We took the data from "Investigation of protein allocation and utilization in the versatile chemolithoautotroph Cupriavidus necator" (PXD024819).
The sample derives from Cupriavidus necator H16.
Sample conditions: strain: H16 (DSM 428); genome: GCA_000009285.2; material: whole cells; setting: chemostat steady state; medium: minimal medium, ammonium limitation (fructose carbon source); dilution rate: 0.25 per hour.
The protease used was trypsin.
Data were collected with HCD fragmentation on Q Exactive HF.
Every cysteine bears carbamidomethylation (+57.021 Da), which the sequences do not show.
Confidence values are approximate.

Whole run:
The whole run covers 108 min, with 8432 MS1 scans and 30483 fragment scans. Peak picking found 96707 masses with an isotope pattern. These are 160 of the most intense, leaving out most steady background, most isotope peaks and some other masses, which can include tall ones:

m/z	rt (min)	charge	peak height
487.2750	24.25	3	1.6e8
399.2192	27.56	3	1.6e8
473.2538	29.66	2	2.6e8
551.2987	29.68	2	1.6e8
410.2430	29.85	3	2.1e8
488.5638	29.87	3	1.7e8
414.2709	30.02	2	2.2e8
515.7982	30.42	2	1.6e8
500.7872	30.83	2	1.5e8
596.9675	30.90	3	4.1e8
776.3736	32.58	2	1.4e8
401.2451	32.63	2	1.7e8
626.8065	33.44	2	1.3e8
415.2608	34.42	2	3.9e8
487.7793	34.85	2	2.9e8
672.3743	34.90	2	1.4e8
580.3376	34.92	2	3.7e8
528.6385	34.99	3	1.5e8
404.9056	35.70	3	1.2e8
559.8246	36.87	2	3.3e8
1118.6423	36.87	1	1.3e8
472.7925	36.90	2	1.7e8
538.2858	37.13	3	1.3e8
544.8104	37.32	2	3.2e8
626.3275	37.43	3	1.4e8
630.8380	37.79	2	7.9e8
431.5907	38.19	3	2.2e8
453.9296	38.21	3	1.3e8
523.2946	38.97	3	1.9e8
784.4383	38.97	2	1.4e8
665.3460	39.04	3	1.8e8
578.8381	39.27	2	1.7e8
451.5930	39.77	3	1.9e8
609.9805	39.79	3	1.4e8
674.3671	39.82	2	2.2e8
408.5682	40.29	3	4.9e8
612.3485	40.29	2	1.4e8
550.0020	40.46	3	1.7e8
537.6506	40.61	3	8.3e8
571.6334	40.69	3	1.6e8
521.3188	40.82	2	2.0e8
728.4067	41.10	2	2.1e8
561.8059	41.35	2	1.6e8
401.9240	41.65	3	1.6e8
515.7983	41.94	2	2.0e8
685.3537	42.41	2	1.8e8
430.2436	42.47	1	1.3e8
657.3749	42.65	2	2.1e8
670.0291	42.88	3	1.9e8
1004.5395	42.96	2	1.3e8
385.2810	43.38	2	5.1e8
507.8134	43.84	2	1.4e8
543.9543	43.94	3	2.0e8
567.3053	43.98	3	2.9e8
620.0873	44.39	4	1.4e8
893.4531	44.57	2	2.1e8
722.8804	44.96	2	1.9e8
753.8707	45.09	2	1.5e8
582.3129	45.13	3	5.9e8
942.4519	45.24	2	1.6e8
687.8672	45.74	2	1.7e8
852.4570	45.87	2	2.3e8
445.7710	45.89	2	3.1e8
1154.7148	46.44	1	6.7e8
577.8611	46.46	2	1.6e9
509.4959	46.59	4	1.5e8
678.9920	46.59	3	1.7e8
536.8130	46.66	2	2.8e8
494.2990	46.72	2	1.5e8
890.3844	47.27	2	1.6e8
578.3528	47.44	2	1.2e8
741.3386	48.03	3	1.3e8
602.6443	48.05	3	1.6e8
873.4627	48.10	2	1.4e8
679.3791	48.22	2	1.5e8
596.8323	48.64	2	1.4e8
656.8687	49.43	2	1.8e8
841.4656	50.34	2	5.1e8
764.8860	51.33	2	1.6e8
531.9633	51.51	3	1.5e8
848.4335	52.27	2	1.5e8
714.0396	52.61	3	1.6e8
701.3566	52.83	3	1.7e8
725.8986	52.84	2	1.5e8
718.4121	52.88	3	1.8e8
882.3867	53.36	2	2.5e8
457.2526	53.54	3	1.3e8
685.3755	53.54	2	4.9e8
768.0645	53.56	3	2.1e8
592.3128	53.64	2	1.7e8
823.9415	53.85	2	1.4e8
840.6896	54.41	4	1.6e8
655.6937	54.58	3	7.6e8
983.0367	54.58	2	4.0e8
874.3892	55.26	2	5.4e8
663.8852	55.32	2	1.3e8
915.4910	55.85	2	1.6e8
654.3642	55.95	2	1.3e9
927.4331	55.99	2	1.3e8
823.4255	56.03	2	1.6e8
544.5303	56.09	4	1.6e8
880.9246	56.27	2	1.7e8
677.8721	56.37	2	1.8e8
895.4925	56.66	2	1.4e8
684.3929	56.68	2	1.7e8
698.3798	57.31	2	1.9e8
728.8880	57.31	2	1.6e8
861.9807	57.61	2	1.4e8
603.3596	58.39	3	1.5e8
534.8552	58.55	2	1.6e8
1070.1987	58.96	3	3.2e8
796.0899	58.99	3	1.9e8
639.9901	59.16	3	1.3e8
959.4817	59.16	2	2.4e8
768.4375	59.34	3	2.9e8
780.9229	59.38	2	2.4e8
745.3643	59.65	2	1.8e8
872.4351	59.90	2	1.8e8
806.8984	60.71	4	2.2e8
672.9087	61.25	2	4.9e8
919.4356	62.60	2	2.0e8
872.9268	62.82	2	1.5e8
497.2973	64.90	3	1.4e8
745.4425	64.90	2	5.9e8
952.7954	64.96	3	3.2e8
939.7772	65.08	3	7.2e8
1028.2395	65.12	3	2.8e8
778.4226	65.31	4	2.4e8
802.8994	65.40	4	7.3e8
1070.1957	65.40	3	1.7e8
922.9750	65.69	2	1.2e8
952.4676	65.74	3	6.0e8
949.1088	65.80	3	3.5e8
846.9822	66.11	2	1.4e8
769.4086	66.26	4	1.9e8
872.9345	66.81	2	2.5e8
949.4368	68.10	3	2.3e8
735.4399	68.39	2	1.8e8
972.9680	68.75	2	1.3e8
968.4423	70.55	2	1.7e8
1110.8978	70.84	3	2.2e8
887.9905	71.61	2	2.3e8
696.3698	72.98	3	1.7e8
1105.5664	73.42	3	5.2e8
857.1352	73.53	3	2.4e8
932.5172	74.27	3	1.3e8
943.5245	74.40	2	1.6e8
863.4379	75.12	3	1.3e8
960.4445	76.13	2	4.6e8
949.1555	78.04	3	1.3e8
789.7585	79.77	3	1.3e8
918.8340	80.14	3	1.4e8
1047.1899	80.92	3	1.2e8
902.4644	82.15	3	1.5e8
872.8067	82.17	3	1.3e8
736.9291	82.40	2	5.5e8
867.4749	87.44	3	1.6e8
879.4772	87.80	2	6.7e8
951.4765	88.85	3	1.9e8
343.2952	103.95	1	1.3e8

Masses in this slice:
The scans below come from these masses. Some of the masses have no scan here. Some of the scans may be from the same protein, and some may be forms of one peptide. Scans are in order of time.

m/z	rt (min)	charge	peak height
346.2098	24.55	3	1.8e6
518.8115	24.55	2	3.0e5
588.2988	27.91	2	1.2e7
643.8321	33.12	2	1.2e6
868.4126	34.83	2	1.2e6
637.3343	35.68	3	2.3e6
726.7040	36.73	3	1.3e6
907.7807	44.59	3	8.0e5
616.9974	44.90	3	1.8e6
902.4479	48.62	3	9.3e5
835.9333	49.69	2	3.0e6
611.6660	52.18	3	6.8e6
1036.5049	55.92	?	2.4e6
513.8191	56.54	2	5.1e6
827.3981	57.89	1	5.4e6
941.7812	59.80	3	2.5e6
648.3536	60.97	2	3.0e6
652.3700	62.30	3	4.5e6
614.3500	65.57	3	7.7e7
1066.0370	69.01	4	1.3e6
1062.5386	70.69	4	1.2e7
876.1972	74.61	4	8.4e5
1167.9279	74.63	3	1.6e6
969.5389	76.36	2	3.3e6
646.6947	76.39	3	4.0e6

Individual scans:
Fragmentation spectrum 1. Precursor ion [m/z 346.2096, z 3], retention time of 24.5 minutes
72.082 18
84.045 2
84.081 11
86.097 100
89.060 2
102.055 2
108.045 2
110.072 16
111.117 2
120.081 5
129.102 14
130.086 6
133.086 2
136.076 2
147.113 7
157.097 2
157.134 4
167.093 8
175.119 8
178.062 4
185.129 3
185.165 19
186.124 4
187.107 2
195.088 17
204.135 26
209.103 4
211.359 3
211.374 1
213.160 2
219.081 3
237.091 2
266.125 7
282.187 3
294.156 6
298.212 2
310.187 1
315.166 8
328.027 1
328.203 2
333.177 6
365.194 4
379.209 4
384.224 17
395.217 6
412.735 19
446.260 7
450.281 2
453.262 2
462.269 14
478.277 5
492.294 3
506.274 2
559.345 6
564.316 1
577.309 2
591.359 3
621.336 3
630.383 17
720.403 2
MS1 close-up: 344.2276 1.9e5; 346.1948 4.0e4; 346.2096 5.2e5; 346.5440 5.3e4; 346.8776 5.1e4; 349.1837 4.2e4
First choice: LVGHALIEGK
Confidence: 0.99
Fragment annotation:
ion	m/z
immonium L/I	86.10
y2	204.14
a2	185.17
y8++	412.74
immonium V	72.08
y7++	384.22
int(GH)	195.09
y6	630.38
immonium H	110.07
y9++	462.27
y1-H2O	129.10
immonium K-NH3	84.08
y3++	167.09
y3-H2O	315.17
y1	147.11
y4	446.26
int(GHA)	266.13
y3	333.18
int(VGH)	294.16
y5	559.35
y1-NH3	130.09
b5	478.28
int(VGHA)	365.19
y2-H2O	186.12
int(AL-CO)	157.13
int(GHAL)	379.21
int(HA)	209.10
int(AL)	185.13
b6	591.36
b2	213.16
immonium E	102.06
immonium E-H2O	84.05
y9-H2O++	453.26
int(VG)	157.10
int(ALI)	298.21
a5	450.28
y2-NH3	187.11

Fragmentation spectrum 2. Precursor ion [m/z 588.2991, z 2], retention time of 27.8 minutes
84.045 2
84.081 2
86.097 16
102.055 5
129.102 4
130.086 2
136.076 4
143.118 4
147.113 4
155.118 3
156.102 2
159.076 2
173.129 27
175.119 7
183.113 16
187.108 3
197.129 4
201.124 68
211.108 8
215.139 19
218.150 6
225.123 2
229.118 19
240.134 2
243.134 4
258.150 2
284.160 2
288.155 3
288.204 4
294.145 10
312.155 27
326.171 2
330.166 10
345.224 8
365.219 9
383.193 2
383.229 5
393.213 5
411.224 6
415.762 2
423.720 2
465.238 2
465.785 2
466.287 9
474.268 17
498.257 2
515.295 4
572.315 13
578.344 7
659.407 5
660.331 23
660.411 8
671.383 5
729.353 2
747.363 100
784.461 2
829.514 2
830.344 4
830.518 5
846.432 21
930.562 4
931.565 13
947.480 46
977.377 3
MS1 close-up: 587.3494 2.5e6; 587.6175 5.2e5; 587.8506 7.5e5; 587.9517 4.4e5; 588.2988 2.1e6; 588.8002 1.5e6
First choice: EVTVSADEGIR
Confidence: 0.99
Fragment annotation:
ion	m/z
y7	747.36
a2	201.12
y9	947.48
b3-H2O	312.16
y6	660.33
y8	846.43
b2	229.12
y4	474.27
immonium L/I	86.10
b3	330.17
b2-H2O	211.11
y3	345.22
y1	175.12
b4-H2O	411.22
a1	102.06
y2	288.20
int(TVS)	288.16
int(VS)	187.11
immonium E-H2O	84.05
y9-H2O++	465.24
b5-H2O	498.26
y7-H2O	729.35
int(SA)	159.08
y8++	423.72

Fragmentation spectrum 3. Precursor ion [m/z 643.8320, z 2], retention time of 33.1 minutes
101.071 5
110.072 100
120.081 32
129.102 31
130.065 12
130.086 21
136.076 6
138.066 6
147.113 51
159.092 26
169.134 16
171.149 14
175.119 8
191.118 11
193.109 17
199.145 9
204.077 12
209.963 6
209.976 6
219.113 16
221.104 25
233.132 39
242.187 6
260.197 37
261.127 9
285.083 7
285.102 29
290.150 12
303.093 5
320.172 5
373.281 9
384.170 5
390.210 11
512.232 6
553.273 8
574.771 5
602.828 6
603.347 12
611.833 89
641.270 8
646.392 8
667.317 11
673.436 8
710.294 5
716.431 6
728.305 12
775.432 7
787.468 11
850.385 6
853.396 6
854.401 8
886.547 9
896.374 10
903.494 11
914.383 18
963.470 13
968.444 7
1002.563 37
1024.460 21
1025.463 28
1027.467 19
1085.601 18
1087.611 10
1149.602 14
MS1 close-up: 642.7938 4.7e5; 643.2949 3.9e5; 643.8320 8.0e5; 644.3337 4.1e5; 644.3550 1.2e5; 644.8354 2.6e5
First choice: HM[+15.9949]VQESWLLK
Confidence: 0.99
Fragment annotation:
ion	m/z
immonium H	110.07
precursor-CH4SO++	611.83
y1	147.11
y2	260.20
y8	1002.56
y1-H2O	129.10
b2	285.10
immonium W	159.09
b2-CH4SO	221.10
y1-NH3	130.09
b8	1027.47
y9-CH4SO	1085.60
b7	914.38
y9	1149.60
b8-CH4SO	963.47
b6	728.31
y7	903.49
b7-H2O	896.37
y3	373.28
y5	646.39
b5	641.27
y6	775.43
y2-H2O	242.19
b7-CH4SO	850.39
b4	512.23
immonium Q	101.07
b3-CH4SO	320.17
b6-H2O	710.29
b3	384.17
Probably co-isolated: VVTAQALGGTGALK/2 at m/z 643.38, with b2 199.15, y7 603.35, y8 716.43, y9 787.47, y12 1087.61

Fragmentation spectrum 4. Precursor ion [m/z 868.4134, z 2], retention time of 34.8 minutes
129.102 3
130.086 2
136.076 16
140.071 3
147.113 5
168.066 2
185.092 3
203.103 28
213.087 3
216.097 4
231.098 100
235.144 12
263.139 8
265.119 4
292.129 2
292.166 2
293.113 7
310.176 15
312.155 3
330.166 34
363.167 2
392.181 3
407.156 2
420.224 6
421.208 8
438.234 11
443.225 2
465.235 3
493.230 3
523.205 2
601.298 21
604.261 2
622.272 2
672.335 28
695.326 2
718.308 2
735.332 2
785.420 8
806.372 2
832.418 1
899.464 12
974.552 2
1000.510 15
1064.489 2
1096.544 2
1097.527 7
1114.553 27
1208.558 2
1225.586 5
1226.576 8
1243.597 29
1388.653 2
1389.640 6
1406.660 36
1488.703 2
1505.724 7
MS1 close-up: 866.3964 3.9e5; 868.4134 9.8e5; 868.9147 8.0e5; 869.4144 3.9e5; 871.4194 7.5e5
First choice: TEVYENTNIAYQYK
Confidence: 0.99
Fragment annotation:
ion	m/z
b2	231.10
y11	1406.66
b3	330.17
y10	1243.60
a2	203.10
y5	672.34
y9	1114.55
y4	601.30
immonium Y	136.08
y8	1000.51
y2	310.18
int(VY-CO)	235.14
y7	899.46
y3	438.23
y6	785.42
y10-NH3	1226.58
y3-NH3	421.21
int(VY)	263.14
y12	1505.72
int(YE)	293.11
y9-NH3	1097.53
y11-NH3	1389.64
y3-H2O	420.22
y1	147.11
y10-H2O	1225.59
int(YE-CO)	265.12
int(NT)	216.10
b4	493.23
y1-H2O	129.10
a4	465.24
int(EVY)	392.18
b3-H2O	312.16
b2-H2O	213.09
y11-H2O	1388.65
int(YQ)	292.13
int(YEN)	407.16
y11-NH3++	695.33
b9	1064.49
y1-NH3	130.09
y12-NH3	1488.70
b6-H2O	718.31
b5	622.27
int(AYQ)	363.17
int(NTNI)	443.23
y2-H2O	292.17
y9-H2O	1096.54
b5-H2O	604.26

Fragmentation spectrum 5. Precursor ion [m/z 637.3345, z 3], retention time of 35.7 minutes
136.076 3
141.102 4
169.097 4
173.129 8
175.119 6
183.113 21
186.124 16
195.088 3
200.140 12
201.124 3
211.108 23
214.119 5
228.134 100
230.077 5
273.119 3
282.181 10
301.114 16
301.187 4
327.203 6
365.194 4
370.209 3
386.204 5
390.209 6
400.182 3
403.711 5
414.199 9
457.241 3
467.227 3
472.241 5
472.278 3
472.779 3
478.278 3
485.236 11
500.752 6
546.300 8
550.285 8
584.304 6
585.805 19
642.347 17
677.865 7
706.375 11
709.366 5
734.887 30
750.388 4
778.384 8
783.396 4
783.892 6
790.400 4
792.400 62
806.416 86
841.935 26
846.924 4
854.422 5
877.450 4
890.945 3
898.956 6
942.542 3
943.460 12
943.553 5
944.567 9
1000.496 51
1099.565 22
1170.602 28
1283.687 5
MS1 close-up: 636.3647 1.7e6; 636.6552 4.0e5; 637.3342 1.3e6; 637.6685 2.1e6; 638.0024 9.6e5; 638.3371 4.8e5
First choice: LNVN[+0.9840]GGAIAVGHPYGVSGAR
Confidence: 0.99
Fragment annotation:
ion	m/z
b2	228.13
y8	806.42
y17++	792.40
y10	1000.50
y16++	734.89
y12	1170.60
y18++	841.94
b2-NH3	211.11
y11	1099.57
y12++	585.81
y13++	642.35
int(NV-CO)	186.12
int(N[+0.9840]GGA)	301.11
a2	200.14
y15++	706.38
y11++	550.29
y6	546.30
y14++	677.87
y19++	898.96
b3	327.20
y4	390.21
y17-NH3++	783.89
y10++	500.75
y1	175.12
y8++	403.71
y13	1283.69
int(N[+0.9840]GG)	230.08
y9++	472.24
int(NV)	214.12
y7	709.37
y17-H2O++	783.40
int(AVGH)	365.19
int(GH)	195.09
immonium Y	136.08

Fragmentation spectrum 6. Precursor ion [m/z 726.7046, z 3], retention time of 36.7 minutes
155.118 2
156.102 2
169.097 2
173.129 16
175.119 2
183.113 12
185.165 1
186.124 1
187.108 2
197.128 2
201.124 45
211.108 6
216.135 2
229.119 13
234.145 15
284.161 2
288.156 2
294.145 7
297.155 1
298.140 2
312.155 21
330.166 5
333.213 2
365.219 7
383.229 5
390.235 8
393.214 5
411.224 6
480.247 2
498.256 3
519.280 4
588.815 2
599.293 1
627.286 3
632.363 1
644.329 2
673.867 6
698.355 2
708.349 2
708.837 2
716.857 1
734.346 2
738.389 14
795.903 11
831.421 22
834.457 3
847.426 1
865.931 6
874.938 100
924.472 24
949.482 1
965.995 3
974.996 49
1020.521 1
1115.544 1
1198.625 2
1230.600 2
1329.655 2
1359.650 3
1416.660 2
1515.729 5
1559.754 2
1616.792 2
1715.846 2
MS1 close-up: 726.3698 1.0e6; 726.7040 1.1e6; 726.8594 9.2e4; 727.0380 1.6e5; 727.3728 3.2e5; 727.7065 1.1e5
First choice: EVTVSADEGIRADTTLEGVSK picked at isotope +1
Confidence: 0.99
Fragment annotation:
ion	m/z
y17++	874.94
y19++	975.00
a2	201.12
y18++	924.47
y16++	831.42
b3-H2O	312.16
y2	234.15
y14++	738.39
b2	229.12
y15++	795.90
y4	390.24
b2-H2O	211.11
y17-H2O++	865.93
b4-H2O	411.22
y13++	673.87
b3	330.17
y5	519.28
y8	834.46
y19-H2O++	966.00
b5-H2O	498.26
y2-H2O	216.14
y4-NH3++	187.11
int(TVS)	288.16
y3	333.21
y11++	588.82
y9	949.48
y10	1020.52
y6	632.36

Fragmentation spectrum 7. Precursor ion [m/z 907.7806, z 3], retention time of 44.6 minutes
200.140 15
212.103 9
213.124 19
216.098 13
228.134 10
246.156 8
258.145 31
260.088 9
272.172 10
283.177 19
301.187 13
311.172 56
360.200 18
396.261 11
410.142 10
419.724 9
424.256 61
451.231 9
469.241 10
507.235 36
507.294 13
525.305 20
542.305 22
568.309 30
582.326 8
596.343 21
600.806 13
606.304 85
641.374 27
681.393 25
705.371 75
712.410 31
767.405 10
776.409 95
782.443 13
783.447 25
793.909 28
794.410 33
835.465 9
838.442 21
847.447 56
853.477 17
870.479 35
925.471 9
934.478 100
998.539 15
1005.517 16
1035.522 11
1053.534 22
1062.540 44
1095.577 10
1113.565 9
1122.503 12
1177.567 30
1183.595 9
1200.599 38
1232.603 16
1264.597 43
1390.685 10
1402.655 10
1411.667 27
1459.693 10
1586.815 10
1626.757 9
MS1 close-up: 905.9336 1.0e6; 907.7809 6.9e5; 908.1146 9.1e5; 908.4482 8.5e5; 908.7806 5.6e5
First choice: SAVPGGVITAGNASQFSDGASAAVVM[+15.9949]NAR
Confidence: 0.99
Fragment annotation:
ion	m/z
y9	934.48
y7	776.41
y5	606.30
y6	705.37
int(PGGVI)	424.26
y8	847.45
int(VPGG)	311.17
y11	1062.54
y13	1264.60
y13-CH4SO	1200.60
y4	507.24
y9-CH4SO	870.48
y7-CH4SO	712.41
b3	258.15
y12	1177.57
b7	568.31
y14	1411.67
y6-CH4SO	641.37
b8	681.39
y8-CH4SO	783.45
y5-CH4SO	542.31
int(PGGVIT)	525.31
y3	360.20
b10	853.48
y26++	1232.60
y10	1005.52
y11-CH4SO	998.54
int(SQ)	216.10
b9	782.44
b13	1095.58
b6	469.24
int(PGG)	212.10
y12-CH4SO	1113.57
b6-H2O	451.23
b10-H2O	835.47
int(SDG)	260.09
y16	1626.76
y2	246.16

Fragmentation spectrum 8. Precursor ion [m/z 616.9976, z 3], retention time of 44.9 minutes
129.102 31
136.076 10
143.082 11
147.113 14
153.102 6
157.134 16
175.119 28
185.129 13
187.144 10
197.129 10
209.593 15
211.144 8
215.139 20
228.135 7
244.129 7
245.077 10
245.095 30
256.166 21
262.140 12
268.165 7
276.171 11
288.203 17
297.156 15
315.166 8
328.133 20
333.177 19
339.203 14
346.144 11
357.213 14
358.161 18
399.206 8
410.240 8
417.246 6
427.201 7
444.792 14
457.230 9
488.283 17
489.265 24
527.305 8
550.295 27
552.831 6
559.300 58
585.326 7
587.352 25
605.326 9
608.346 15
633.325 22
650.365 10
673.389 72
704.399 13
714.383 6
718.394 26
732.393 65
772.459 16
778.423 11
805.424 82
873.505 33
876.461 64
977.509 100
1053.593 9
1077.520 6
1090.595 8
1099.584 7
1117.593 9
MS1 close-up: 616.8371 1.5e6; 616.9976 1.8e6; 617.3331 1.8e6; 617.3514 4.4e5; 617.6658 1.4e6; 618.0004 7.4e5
First choice: FKDEIVPM[+15.9949]TVLAGVADK
Confidence: 0.99
Fragment annotation:
ion	m/z
y7	673.39
b6	732.39
y11++	559.30
y9	873.51
y1-H2O	129.10
y11-H2O++	550.30
y5	489.27
b5	633.33
int(PM[+15.9949]T-H2O)	328.13
y3	333.18
int(DEI)	358.16
y8	772.46
y1	147.11
a6	704.40
y2	262.14
int(PM[+15.9949]T)	346.14
b2	276.17
a5	605.33
int(DEIV)	457.23
y11-CH4SO	1053.59
y11	1117.59
y3-H2O	315.17
y11-CH4SO++	527.31
y11-H2O	1099.58
int(AGV)	228.14
y2-H2O	244.13
b6-H2O	714.38
b9	1077.52
Probably co-isolated: AAITASMVAELR/2 at m/z 616.84, with b2 143.08, y1 175.12, b3 256.17, y2 288.20, b4 357.21, y3 417.25, y4 488.28, y5 587.35, y6 718.39, y7 805.42, y8 876.46, y9 977.51, y10 1090.60

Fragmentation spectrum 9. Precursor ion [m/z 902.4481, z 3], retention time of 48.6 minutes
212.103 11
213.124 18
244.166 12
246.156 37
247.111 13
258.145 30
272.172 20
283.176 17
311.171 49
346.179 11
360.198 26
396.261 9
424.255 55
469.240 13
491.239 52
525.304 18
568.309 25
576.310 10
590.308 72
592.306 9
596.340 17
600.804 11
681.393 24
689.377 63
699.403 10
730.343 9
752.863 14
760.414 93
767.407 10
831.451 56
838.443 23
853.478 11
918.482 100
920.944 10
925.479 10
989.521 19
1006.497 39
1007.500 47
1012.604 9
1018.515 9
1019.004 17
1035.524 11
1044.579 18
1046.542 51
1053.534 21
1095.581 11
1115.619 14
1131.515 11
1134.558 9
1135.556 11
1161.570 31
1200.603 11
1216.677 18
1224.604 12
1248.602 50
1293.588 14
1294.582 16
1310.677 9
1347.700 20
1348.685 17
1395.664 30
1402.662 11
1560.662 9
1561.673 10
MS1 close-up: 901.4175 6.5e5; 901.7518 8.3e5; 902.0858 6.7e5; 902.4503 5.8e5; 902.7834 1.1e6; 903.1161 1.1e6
Against scan 7, the neutral mass is about 16.00 Da lighter. Recurring here: scan 7's b3, b6, b7, b8, b10, b13, y2 and y3. Shifted by that mass: that scan's y4 to 491.24, y5 to 590.31, y6 to 689.38, y7 to 760.41, y8 to 831.45.
First choice: SAVPGGVITAGNASQFSDGASAAVVMNAR
Confidence: 0.99
Fragment annotation:
ion	m/z
y9	918.48
y7	760.41
y5	590.31
y6	689.38
y8	831.45
int(PGGVI)	424.26
y4	491.24
y11	1046.54
y13	1248.60
int(VPGG)	311.17
y2	246.16
y12	1161.57
b3	258.15
y14	1395.66
y3	360.20
b7	568.31
b8	681.39
y10	989.52
int(PGGVIT)	525.30
b6	469.24
y26++	1224.60
int(PGG)	212.10
b10	853.48
b13	1095.58
b15	1310.68

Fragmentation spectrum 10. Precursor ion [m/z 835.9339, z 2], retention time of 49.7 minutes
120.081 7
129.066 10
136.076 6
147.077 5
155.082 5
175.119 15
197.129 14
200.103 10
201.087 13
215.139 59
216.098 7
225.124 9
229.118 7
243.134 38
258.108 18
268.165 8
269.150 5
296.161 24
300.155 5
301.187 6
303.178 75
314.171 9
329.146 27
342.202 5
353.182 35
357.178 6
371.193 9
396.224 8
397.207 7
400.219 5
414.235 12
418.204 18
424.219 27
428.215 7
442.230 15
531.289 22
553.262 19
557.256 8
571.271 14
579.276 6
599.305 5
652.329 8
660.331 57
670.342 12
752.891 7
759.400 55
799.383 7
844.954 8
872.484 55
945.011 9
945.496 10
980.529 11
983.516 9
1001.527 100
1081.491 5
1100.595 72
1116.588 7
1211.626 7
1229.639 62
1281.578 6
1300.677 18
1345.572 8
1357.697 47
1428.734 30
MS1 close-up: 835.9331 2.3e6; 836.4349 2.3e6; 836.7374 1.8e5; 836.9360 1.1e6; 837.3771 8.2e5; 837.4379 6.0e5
First choice: ELAGAEVELVELDQR
Confidence: 0.99
Fragment annotation:
ion	m/z
y8	1001.53
y2	303.18
y9	1100.60
y10	1229.64
a2	215.14
y5	660.33
y7	872.48
y6	759.40
y12	1357.70
b2	243.13
b4-H2O	353.18
y13	1428.73
b5-H2O	424.22
int(AGAE)	329.15
b3-H2O	296.16
y4	531.29
b6-H2O	553.26
y11	1300.68
int(GAE)	258.11
y3	418.20
b5	442.23
y1	175.12
b6	571.27
int(AE)	201.09
b7	670.34
a5	414.24
int(AG)	129.07
int(AGA)	200.10
y8-H2O	983.52
b4	371.19
b3	314.17
b2-H2O	225.12
b7-H2O	652.33
y10-H2O	1211.63
int(EV)	229.12
b8	799.38
int(LDQ)	357.18
int(VEL)	342.20
int(AEV)	300.16

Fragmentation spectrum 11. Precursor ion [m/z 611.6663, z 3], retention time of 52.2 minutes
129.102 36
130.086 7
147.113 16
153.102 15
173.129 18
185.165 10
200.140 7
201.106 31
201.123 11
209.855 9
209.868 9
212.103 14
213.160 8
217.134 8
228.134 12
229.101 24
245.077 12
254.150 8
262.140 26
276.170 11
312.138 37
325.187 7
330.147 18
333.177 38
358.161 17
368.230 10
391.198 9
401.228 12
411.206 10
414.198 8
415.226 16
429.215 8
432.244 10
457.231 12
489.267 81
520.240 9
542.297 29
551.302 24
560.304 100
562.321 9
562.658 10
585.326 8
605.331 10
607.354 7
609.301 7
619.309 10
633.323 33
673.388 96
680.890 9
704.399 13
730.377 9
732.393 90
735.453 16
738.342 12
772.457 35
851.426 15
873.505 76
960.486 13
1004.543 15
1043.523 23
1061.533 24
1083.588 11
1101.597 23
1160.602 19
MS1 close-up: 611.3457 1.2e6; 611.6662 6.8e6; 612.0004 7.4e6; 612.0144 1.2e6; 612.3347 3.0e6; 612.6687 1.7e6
Compared with scan 8, the neutral mass is about 15.99 Da lighter. Shared peaks include that scan's b6, y1, y2, y3, y5, y7, y8 and y9. Shifted by that mass, divided by the ion's charge: scan 8's b9 to 1061.53, y11 to 1101.60, y11++ to 551.30.
First choice: FKDEIVPMTVLAGVADK
Confidence: 0.99
Fragment annotation:
ion	m/z
y6	560.30
y7	673.39
b6	732.39
y5	489.27
y9	873.51
y3	333.18
int(PMT-H2O)	312.14
y1-H2O	129.10
y8	772.46
b5	633.32
int(PM-CO)	201.11
y6-H2O	542.30
y2	262.14
b9	1061.53
y11++	551.30
int(PM)	229.10
y11	1101.60
b9-H2O	1043.52
b10	1160.60
int(TV-CO)	173.13
int(PMT)	330.15
int(DEI)	358.16
y1	147.11
b7++	415.23
y10	1004.54
b8	960.49
a6	704.40
int(AGV)	228.13
int(DEIV)	457.23
int(DE)	245.08
b2	276.17
int(TV)	201.12
y11-H2O	1083.59
int(IV-CO)	185.17
a5	605.33
y4	432.24
b4	520.24
b3	391.20
int(IV)	213.16
int(VPMT)	429.22
y1-NH3	130.09

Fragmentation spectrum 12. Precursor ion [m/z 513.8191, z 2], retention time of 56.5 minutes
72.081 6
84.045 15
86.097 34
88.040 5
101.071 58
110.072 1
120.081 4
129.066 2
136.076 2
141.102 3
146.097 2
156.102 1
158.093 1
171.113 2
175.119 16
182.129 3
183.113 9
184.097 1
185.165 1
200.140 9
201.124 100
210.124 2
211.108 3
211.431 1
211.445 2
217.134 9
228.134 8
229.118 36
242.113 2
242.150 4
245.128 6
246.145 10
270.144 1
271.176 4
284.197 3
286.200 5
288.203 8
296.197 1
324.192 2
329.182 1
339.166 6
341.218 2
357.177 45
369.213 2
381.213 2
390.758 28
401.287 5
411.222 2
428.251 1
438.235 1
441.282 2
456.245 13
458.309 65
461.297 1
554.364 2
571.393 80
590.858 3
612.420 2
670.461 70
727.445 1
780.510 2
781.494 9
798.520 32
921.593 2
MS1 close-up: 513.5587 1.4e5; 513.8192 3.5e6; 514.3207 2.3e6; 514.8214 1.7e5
First choice: DLQVIGLLR
Confidence: 0.99
Fragment annotation:
ion	m/z
a2	201.12
y5	571.39
y6	670.46
y4	458.31
immonium Q	101.07
b3	357.18
b2	229.12
immonium L/I	86.10
y7	798.52
y1	175.12
immonium Q-NH3	84.05
b4	456.25
int(QV-CO)	200.14
y7-NH3	781.49
int(QV)	228.13
y2	288.20
immonium V	72.08
b3-H2O	339.17
a1	88.04
y5++	286.20
y3	401.29
y2-NH3	271.18
int(LQ)	242.15
int(IGL)	284.20
b2-H2O	211.11
y4-NH3	441.28
y5-NH3	554.36
int(IG)	171.11
int(LQV)	341.22
a4	428.25
a3	329.18
b4-H2O	438.24
y1-NH3	158.09

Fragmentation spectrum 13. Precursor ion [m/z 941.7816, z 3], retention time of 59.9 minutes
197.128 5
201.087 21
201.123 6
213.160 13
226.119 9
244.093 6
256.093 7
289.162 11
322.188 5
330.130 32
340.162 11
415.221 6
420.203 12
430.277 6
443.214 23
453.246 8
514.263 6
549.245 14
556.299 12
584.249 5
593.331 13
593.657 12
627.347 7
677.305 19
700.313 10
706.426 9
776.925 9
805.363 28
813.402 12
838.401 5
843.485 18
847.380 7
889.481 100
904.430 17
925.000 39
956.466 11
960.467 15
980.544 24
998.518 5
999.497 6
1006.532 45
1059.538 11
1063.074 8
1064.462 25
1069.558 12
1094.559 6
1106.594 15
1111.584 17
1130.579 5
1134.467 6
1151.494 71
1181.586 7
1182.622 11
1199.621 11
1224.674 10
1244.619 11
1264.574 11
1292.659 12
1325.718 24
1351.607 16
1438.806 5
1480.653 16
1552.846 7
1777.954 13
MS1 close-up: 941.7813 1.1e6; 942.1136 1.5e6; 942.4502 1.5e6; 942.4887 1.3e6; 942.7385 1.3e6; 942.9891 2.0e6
First choice: VIADEGDIFVAGGVESISCVQQEMNR
Confidence: 0.99
Fragment annotation:
ion	m/z
y9	1151.49
y6	805.36
y8	1064.46
y5	677.31
y7	904.43
y12	1480.65
y11	1351.61
b9	960.47
y4	549.25
b2	213.16
y3	420.20
b8	813.40
b10	1059.54
y2	289.16
b13	1244.62
y10	1264.57
b7	700.31
y15++	847.38
y9-NH3	1134.47
b11	1130.58

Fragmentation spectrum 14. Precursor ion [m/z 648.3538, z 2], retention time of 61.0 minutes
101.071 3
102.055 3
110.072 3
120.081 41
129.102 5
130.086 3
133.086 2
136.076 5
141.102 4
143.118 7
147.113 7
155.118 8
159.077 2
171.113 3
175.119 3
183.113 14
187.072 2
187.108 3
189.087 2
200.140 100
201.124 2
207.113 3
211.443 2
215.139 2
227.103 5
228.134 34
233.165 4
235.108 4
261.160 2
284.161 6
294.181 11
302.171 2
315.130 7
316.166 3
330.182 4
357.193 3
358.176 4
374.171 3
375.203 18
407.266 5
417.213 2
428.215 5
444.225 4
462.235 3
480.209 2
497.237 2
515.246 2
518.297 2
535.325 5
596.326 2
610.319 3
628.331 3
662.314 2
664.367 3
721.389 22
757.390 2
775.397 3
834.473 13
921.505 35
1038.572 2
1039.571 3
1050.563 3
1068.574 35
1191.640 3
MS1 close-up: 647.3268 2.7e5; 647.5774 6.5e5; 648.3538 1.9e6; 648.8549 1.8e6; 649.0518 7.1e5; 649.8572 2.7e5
First choice: NLFSLGEQIFK
Confidence: 0.99
Fragment annotation:
ion	m/z
a2	200.14
immonium F	120.08
y9	1068.57
y8	921.51
b2	228.13
y6	721.39
b3	375.20
int(SL-H2O)	183.11
y7	834.47
y2	294.18
int(GEQ)	315.13
y1	147.11
int(LG-CO)	143.12
y3	407.27
y4	535.33
y1-H2O	129.10
int(LGEQ)	428.22
int(FS)	235.11
int(LF-CO)	233.17
b4-H2O	444.23
b3-NH3	358.18
y5	664.37
immonium E	102.06
y1-NH3	130.09
int(LG)	171.11
int(FS-CO)	207.11
b3-H2O	357.19
y9-H2O	1050.56
immonium Q	101.07
b4	462.24
int(LF)	261.16
int(GE)	187.07
int(SL)	201.12
y4-NH3	518.30
int(GE-CO)	159.08

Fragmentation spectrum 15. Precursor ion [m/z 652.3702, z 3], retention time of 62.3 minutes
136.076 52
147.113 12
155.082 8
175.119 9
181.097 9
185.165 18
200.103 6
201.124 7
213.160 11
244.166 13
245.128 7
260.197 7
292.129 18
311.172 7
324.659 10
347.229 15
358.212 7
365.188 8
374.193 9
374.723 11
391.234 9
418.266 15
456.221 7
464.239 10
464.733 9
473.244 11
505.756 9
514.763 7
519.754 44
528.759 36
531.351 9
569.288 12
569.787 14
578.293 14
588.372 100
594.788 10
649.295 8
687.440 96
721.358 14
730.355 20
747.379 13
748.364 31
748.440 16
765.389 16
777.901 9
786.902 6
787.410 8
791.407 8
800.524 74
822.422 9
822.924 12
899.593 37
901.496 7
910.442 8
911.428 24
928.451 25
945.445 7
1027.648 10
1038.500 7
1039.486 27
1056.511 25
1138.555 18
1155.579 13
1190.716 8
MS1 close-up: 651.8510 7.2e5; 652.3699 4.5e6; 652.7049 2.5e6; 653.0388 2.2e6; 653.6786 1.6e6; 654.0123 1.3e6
First choice: QALEHSVYQVLVGLASIK
Confidence: 0.99
Fragment annotation:
ion	m/z
y6	588.37
y7	687.44
y8	800.52
immonium Y	136.08
b9-H2O++	519.75
y9	899.59
b9++	528.76
b7-NH3	748.36
b9-NH3	1039.49
b9	1056.51
b8	928.45
b8-NH3	911.43
b10-NH3	1138.56
int(YQ)	292.13
int(VL-CO)	185.17
y14-H2O++	748.44
b7	765.39
y4	418.27
y3	347.23
b10++	578.29
b10-H2O++ isotope	569.79
b10	1155.58
b7-H2O	747.38
y1	147.11
b10-H2O++	569.29
int(VL)	213.16
b6-H2O++	324.66
y10	1027.65
y5	531.35
b8++	464.73
b7-H2O++	374.19
b8-H2O	910.44
b6-NH3	649.30
y11	1190.72
b9-H2O	1038.50
y4-NH3++	201.12
b8-NH3++	456.22
y2	260.20
b2	200.10

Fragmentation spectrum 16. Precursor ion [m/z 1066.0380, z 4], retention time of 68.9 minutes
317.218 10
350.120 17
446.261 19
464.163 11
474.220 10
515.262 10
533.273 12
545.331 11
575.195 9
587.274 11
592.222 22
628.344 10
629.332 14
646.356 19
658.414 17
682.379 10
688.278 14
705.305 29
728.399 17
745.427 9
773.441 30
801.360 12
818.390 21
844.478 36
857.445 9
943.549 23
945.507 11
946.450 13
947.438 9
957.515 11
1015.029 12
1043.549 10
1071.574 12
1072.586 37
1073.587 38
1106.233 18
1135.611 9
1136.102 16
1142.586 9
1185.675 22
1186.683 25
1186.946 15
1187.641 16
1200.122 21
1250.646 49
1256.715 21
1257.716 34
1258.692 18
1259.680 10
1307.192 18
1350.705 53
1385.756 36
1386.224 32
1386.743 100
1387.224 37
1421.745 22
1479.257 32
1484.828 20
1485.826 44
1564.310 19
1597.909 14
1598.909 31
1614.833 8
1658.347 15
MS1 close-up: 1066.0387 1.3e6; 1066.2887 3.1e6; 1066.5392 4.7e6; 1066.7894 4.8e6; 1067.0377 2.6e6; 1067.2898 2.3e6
First choice: MM[+15.9949]ANQLLQSTGLDAASLTEQLDAIKDDIGKYEVYGTTLK
Confidence: 0.60
Close rivals: M[+15.9949]MANQLLQSTGLDAASLTEQLDAIKDDIGKYEVYGTTLK (0.35)
Too few site-determining ions to place the modification firmly.
Fragment annotation (top candidate):
ion	m/z
y24++	1350.71
y22++	1250.65
y27++	1479.26
y25++	1386.22
b6	705.31
b5	592.22
y26++	1421.75
y21++	1200.12
b7	818.39
y29++	1564.31
y23++	1307.19
b3	350.12
y31++	1658.35
b6-NH3	688.28
b8	946.45
y19++	1071.57
b7-NH3	801.36
y18++	1015.03
y17++	957.52
b4	464.16
y6	682.38
y20++	1135.61
b5-NH3	575.20
y30++	1614.83

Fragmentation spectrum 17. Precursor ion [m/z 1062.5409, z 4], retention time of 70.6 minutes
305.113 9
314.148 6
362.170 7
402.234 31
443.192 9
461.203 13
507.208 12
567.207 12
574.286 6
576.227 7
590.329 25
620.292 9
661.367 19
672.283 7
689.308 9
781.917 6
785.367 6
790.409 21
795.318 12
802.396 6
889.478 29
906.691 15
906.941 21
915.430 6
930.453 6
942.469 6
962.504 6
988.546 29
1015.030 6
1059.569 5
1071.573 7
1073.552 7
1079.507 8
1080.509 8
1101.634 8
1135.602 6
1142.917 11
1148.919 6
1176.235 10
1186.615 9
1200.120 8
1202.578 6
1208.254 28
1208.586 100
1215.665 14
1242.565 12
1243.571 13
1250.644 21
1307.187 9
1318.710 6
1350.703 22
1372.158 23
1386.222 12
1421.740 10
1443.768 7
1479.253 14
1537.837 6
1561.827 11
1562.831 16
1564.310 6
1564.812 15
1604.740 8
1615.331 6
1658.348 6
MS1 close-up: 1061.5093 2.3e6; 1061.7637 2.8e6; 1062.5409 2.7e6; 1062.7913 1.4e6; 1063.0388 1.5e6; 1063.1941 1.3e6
First choice: MMANQLLQSTGLDAASLTEQLDAIKDDIGKYEVYGTTLK picked at isotope +2
Confidence: 0.90
Fragment annotation:
ion	m/z
y24++	1350.70
y22++	1250.64
y29++ isotope	1564.81
y27++	1479.25
y25++	1386.22
y26++	1421.74
y23++	1307.19
b6	689.31
y21++	1200.12
b6-NH3	672.28
y19++	1071.57
y9	1073.55
b5	576.23
b7	802.40
y29++	1564.31
y18++	1015.03
y31++	1658.35
int(ANQ)	314.15
y20++	1135.60
b7-NH3	785.37
b8	930.45

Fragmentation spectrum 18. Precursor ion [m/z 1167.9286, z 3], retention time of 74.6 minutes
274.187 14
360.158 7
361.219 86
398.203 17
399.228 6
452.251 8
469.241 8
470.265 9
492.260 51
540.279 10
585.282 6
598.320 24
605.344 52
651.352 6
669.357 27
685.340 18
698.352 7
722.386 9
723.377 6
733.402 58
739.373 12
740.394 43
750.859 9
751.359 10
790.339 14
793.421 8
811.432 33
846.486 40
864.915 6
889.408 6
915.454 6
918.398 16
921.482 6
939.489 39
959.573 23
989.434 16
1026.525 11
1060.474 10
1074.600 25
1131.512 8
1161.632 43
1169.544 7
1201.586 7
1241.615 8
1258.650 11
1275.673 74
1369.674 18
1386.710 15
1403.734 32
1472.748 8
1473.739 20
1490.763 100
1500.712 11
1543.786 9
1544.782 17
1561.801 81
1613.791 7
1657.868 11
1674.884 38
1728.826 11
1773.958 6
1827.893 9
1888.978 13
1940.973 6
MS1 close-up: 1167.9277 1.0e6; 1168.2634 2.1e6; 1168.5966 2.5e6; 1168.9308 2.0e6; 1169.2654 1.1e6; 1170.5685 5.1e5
First choice: LSPTAQAAAQSTNQMLDVLASQNSDLLQLMSVR
Confidence: 0.99
Fragment annotation:
ion	m/z
y13	1490.76
y3	361.22
y14	1561.80
y11	1275.67
y6	733.40
y5	605.34
y4	492.26
y10	1161.63
b8	740.39
y7	846.49
b10	939.49
y15	1674.88
b9	811.43
y12	1403.73
b7	669.36
y9	1074.60
b6	598.32
y8	959.57
y13-NH3	1473.74
b14	1369.67
y14-NH3	1544.78
int(PTAQ)	398.20
y12-NH3	1386.71
y2	274.19
y17	1888.98
y11-NH3	1258.65
b15	1500.71
b17	1728.83
y15-NH3	1657.87
b11	1026.53
int(PTAQAA)	540.28
y14-H2O	1543.79
b8-H2O	722.39
b18	1827.89
b5	470.27
int(PTAQA)	469.24
y13-H2O	1472.75
b9-H2O	793.42
b5-H2O	452.25
b13	1241.62
b16	1613.79
int(MLD)	360.16
b4	399.23
b10-H2O	921.48
y16	1773.96
b7-H2O	651.35
b19	1940.97

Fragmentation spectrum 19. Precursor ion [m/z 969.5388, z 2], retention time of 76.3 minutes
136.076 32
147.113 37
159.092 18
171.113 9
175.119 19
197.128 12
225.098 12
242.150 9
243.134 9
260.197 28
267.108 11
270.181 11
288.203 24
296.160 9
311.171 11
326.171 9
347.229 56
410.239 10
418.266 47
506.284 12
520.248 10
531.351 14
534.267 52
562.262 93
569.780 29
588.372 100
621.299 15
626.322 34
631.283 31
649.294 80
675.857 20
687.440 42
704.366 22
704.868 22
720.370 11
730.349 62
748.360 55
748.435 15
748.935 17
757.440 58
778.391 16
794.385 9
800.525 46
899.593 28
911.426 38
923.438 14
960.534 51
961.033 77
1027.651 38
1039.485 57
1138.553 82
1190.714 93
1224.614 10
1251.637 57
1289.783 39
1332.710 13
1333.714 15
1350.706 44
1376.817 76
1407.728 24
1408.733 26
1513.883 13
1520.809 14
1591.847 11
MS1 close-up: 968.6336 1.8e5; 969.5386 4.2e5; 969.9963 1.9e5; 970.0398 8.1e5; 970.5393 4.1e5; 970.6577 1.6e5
Relative to scan 15, this peptide measures about 17.03 Da lighter. The peaks in common include scan 15's y4, y5, y6, y7, y8, y9, y10 and y11. Moved by the same mass, divided by the ion's charge: scan 15's b7 to 748.36, b8 to 911.43, b9 to 1039.49, b9++ to 520.25, b10 to 1138.55.
First choice: [-17.0265]-QALEHSVYQVLVGLASIK
Confidence: 0.99
Fragment annotation:
ion	m/z
y6	588.37
b5	562.26
y11	1190.71
b10	1138.55
b6	649.29
precursor-NH3++	961.03
y13	1376.82
b7-H2O	730.35
y14++	757.44
b9	1039.49
b11	1251.64
y3	347.23
b7	748.36
a5	534.27
precursor-H2O++	960.53
y4	418.27
y8	800.53
b12	1350.71
y7	687.44
y12	1289.78
y10	1027.65
b8	911.43
y1	147.11
b11++	626.32
immonium Y	136.08
b6-H2O	631.28
b10++	569.78
y9	899.59
y2	260.20
b13 isotope	1408.73
b13	1407.73
b13++ isotope	704.87
b13++	704.37
b12++	675.86
y14-H2O++ isotope	748.94
y14-H2O++	748.44
a6	621.30
y5	531.35
b14	1520.81
y14	1513.88
int(HS)	225.10
int(LVG)	270.18
b15	1591.85
a7	720.37
int(EH)	267.11
b9++	520.25
b3	296.16
int(GL)	171.11
int(GLA)	242.15
int(LE)	243.13

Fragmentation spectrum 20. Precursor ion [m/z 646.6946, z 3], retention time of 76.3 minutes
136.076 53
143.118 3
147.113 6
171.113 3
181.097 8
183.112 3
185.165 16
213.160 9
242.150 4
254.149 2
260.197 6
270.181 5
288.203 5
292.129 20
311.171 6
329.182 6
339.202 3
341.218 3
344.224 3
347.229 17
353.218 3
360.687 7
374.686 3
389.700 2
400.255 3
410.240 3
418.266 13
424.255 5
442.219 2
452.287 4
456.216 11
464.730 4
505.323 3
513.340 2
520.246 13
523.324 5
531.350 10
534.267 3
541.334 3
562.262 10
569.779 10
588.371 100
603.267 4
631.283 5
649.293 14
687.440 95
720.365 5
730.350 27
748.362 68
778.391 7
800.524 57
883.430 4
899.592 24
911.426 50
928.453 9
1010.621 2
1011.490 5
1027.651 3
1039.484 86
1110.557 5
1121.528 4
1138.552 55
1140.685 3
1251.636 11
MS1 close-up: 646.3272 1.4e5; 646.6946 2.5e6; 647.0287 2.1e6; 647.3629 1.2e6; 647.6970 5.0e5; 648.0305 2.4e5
Same neutral mass as scan 19, at another charge and at about the same time. Shared peaks include scan 19's y3, y4, y5, y6, y7, y8, y9 and y10.
First choice: [-17.0265]-QALEHSVYQVLVGLASIK
Confidence: 0.99
Fragment annotation:
ion	m/z
y6	588.37
y7	687.44
b9	1039.48
b7	748.36
y8	800.52
b10	1138.55
immonium Y	136.08
b8	911.43
b7-H2O	730.35
y9	899.59
int(YQ)	292.13
y3	347.23
int(VL-CO)	185.17
b6	649.29
y4	418.27
b9++	520.25
b11	1251.64
b8++	456.22
y5	531.35
b10++	569.78
b5	562.26
int(VL)	213.16
y1	147.11
y2	260.20
int(GLAS)	329.18
int(LVG)	270.18
a10	1110.56
a9	1011.49
a7	720.37
b6-H2O	631.28
a8	883.43
int(GLA)	242.15
b10-NH3	1121.53
int(QVL)	341.22
y10	1027.65
y4-H2O	400.26
y7++	344.22
int(GL)	171.11
int(GL-CO)	143.12
b7++	374.69
y10-H2O++	505.32
a5	534.27
y10-NH3	1010.62
y5-H2O	513.34

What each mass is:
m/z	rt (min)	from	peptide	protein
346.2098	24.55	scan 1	LVGHALIEGK	Acetyl-CoA C-acyltransferase (Q0KBG1)
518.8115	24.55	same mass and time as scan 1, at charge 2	LVGHALIEGK	Acetyl-CoA C-acyltransferase (Q0KBG1)
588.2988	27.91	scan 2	EVTVSADEGIR	Acetyl-CoA C-acyltransferase (Q0KBG1)
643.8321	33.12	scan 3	HM[+15.9949]VQESWLLK	Acetyl-CoA C-acyltransferase (Q0KBG1)
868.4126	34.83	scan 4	TEVYENTNIAYQYK	trbJ
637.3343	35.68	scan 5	LNVN[+0.9840]GGAIAVGHPYGVSGAR	Acetyl-CoA C-acyltransferase (Q0KBG1)
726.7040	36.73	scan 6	EVTVSADEGIRADTTLEGVSK picked at isotope +1	Acetyl-CoA C-acyltransferase (Q0KBG1)
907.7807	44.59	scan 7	SAVPGGVITAGNASQFSDGASAAVVM[+15.9949]NAR	Acetyl-CoA C-acyltransferase (Q0KBG1)
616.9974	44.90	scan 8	FKDEIVPM[+15.9949]TVLAGVADK	Acetyl-CoA C-acyltransferase (Q0KBG1)
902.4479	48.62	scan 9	SAVPGGVITAGNASQFSDGASAAVVMNAR	Acetyl-CoA C-acyltransferase (Q0KBG1)
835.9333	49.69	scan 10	ELAGAEVELVELDQR	parA2
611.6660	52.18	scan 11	FKDEIVPMTVLAGVADK	Acetyl-CoA C-acyltransferase (Q0KBG1)
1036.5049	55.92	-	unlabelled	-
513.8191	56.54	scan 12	DLQVIGLLR	parA2
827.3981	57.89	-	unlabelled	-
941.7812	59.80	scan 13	VIADEGDIFVAGGVESISCVQQEMNR	Acetyl-CoA C-acyltransferase (Q0KBG1)
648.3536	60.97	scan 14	NLFSLGEQIFK	trbJ
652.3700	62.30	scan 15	QALEHSVYQVLVGLASIK	parA2
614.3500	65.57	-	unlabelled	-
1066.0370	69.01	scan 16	MM[+15.9949]ANQLLQSTGLDAASLTEQLDAIKDDIGKYEVYGTTLK (site uncertain)	trbJ
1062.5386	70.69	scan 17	MMANQLLQSTGLDAASLTEQLDAIKDDIGKYEVYGTTLK picked at isotope +2	trbJ
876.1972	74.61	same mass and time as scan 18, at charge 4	LSPTAQAAAQSTNQMLDVLASQNSDLLQLMSVR	trbJ
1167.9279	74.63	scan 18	LSPTAQAAAQSTNQMLDVLASQNSDLLQLMSVR	trbJ
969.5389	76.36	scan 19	[-17.0265]-QALEHSVYQVLVGLASIK	parA2
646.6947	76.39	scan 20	[-17.0265]-QALEHSVYQVLVGLASIK	parA2

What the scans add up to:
- Scans 1, 2, 3, 5, 6, 7, 8, 9, 11 and 13: 8 peptides of Acetyl-CoA C-acyltransferase (H16_A1528, Q0KBG1). These scans cover residues 104-139, 186-202, 211-231, 234-262 and 337-366 of its 392 residues.
- Scans 4, 14, 16, 17 and 18: 4 peptides of Conjugal transfer protein TrbJ (trbJ, Q7WWX9). These scans cover residues 45-97, 144-154 and 172-204 of its 252 residues.
- Scans 10, 12, 15, 19 and 20: 3 peptides of ATPase involved in chromosome partitioning (parA2, Q0K5L8). These scans cover residues 54-71, 90-104 and 175-183 of its 257 residues.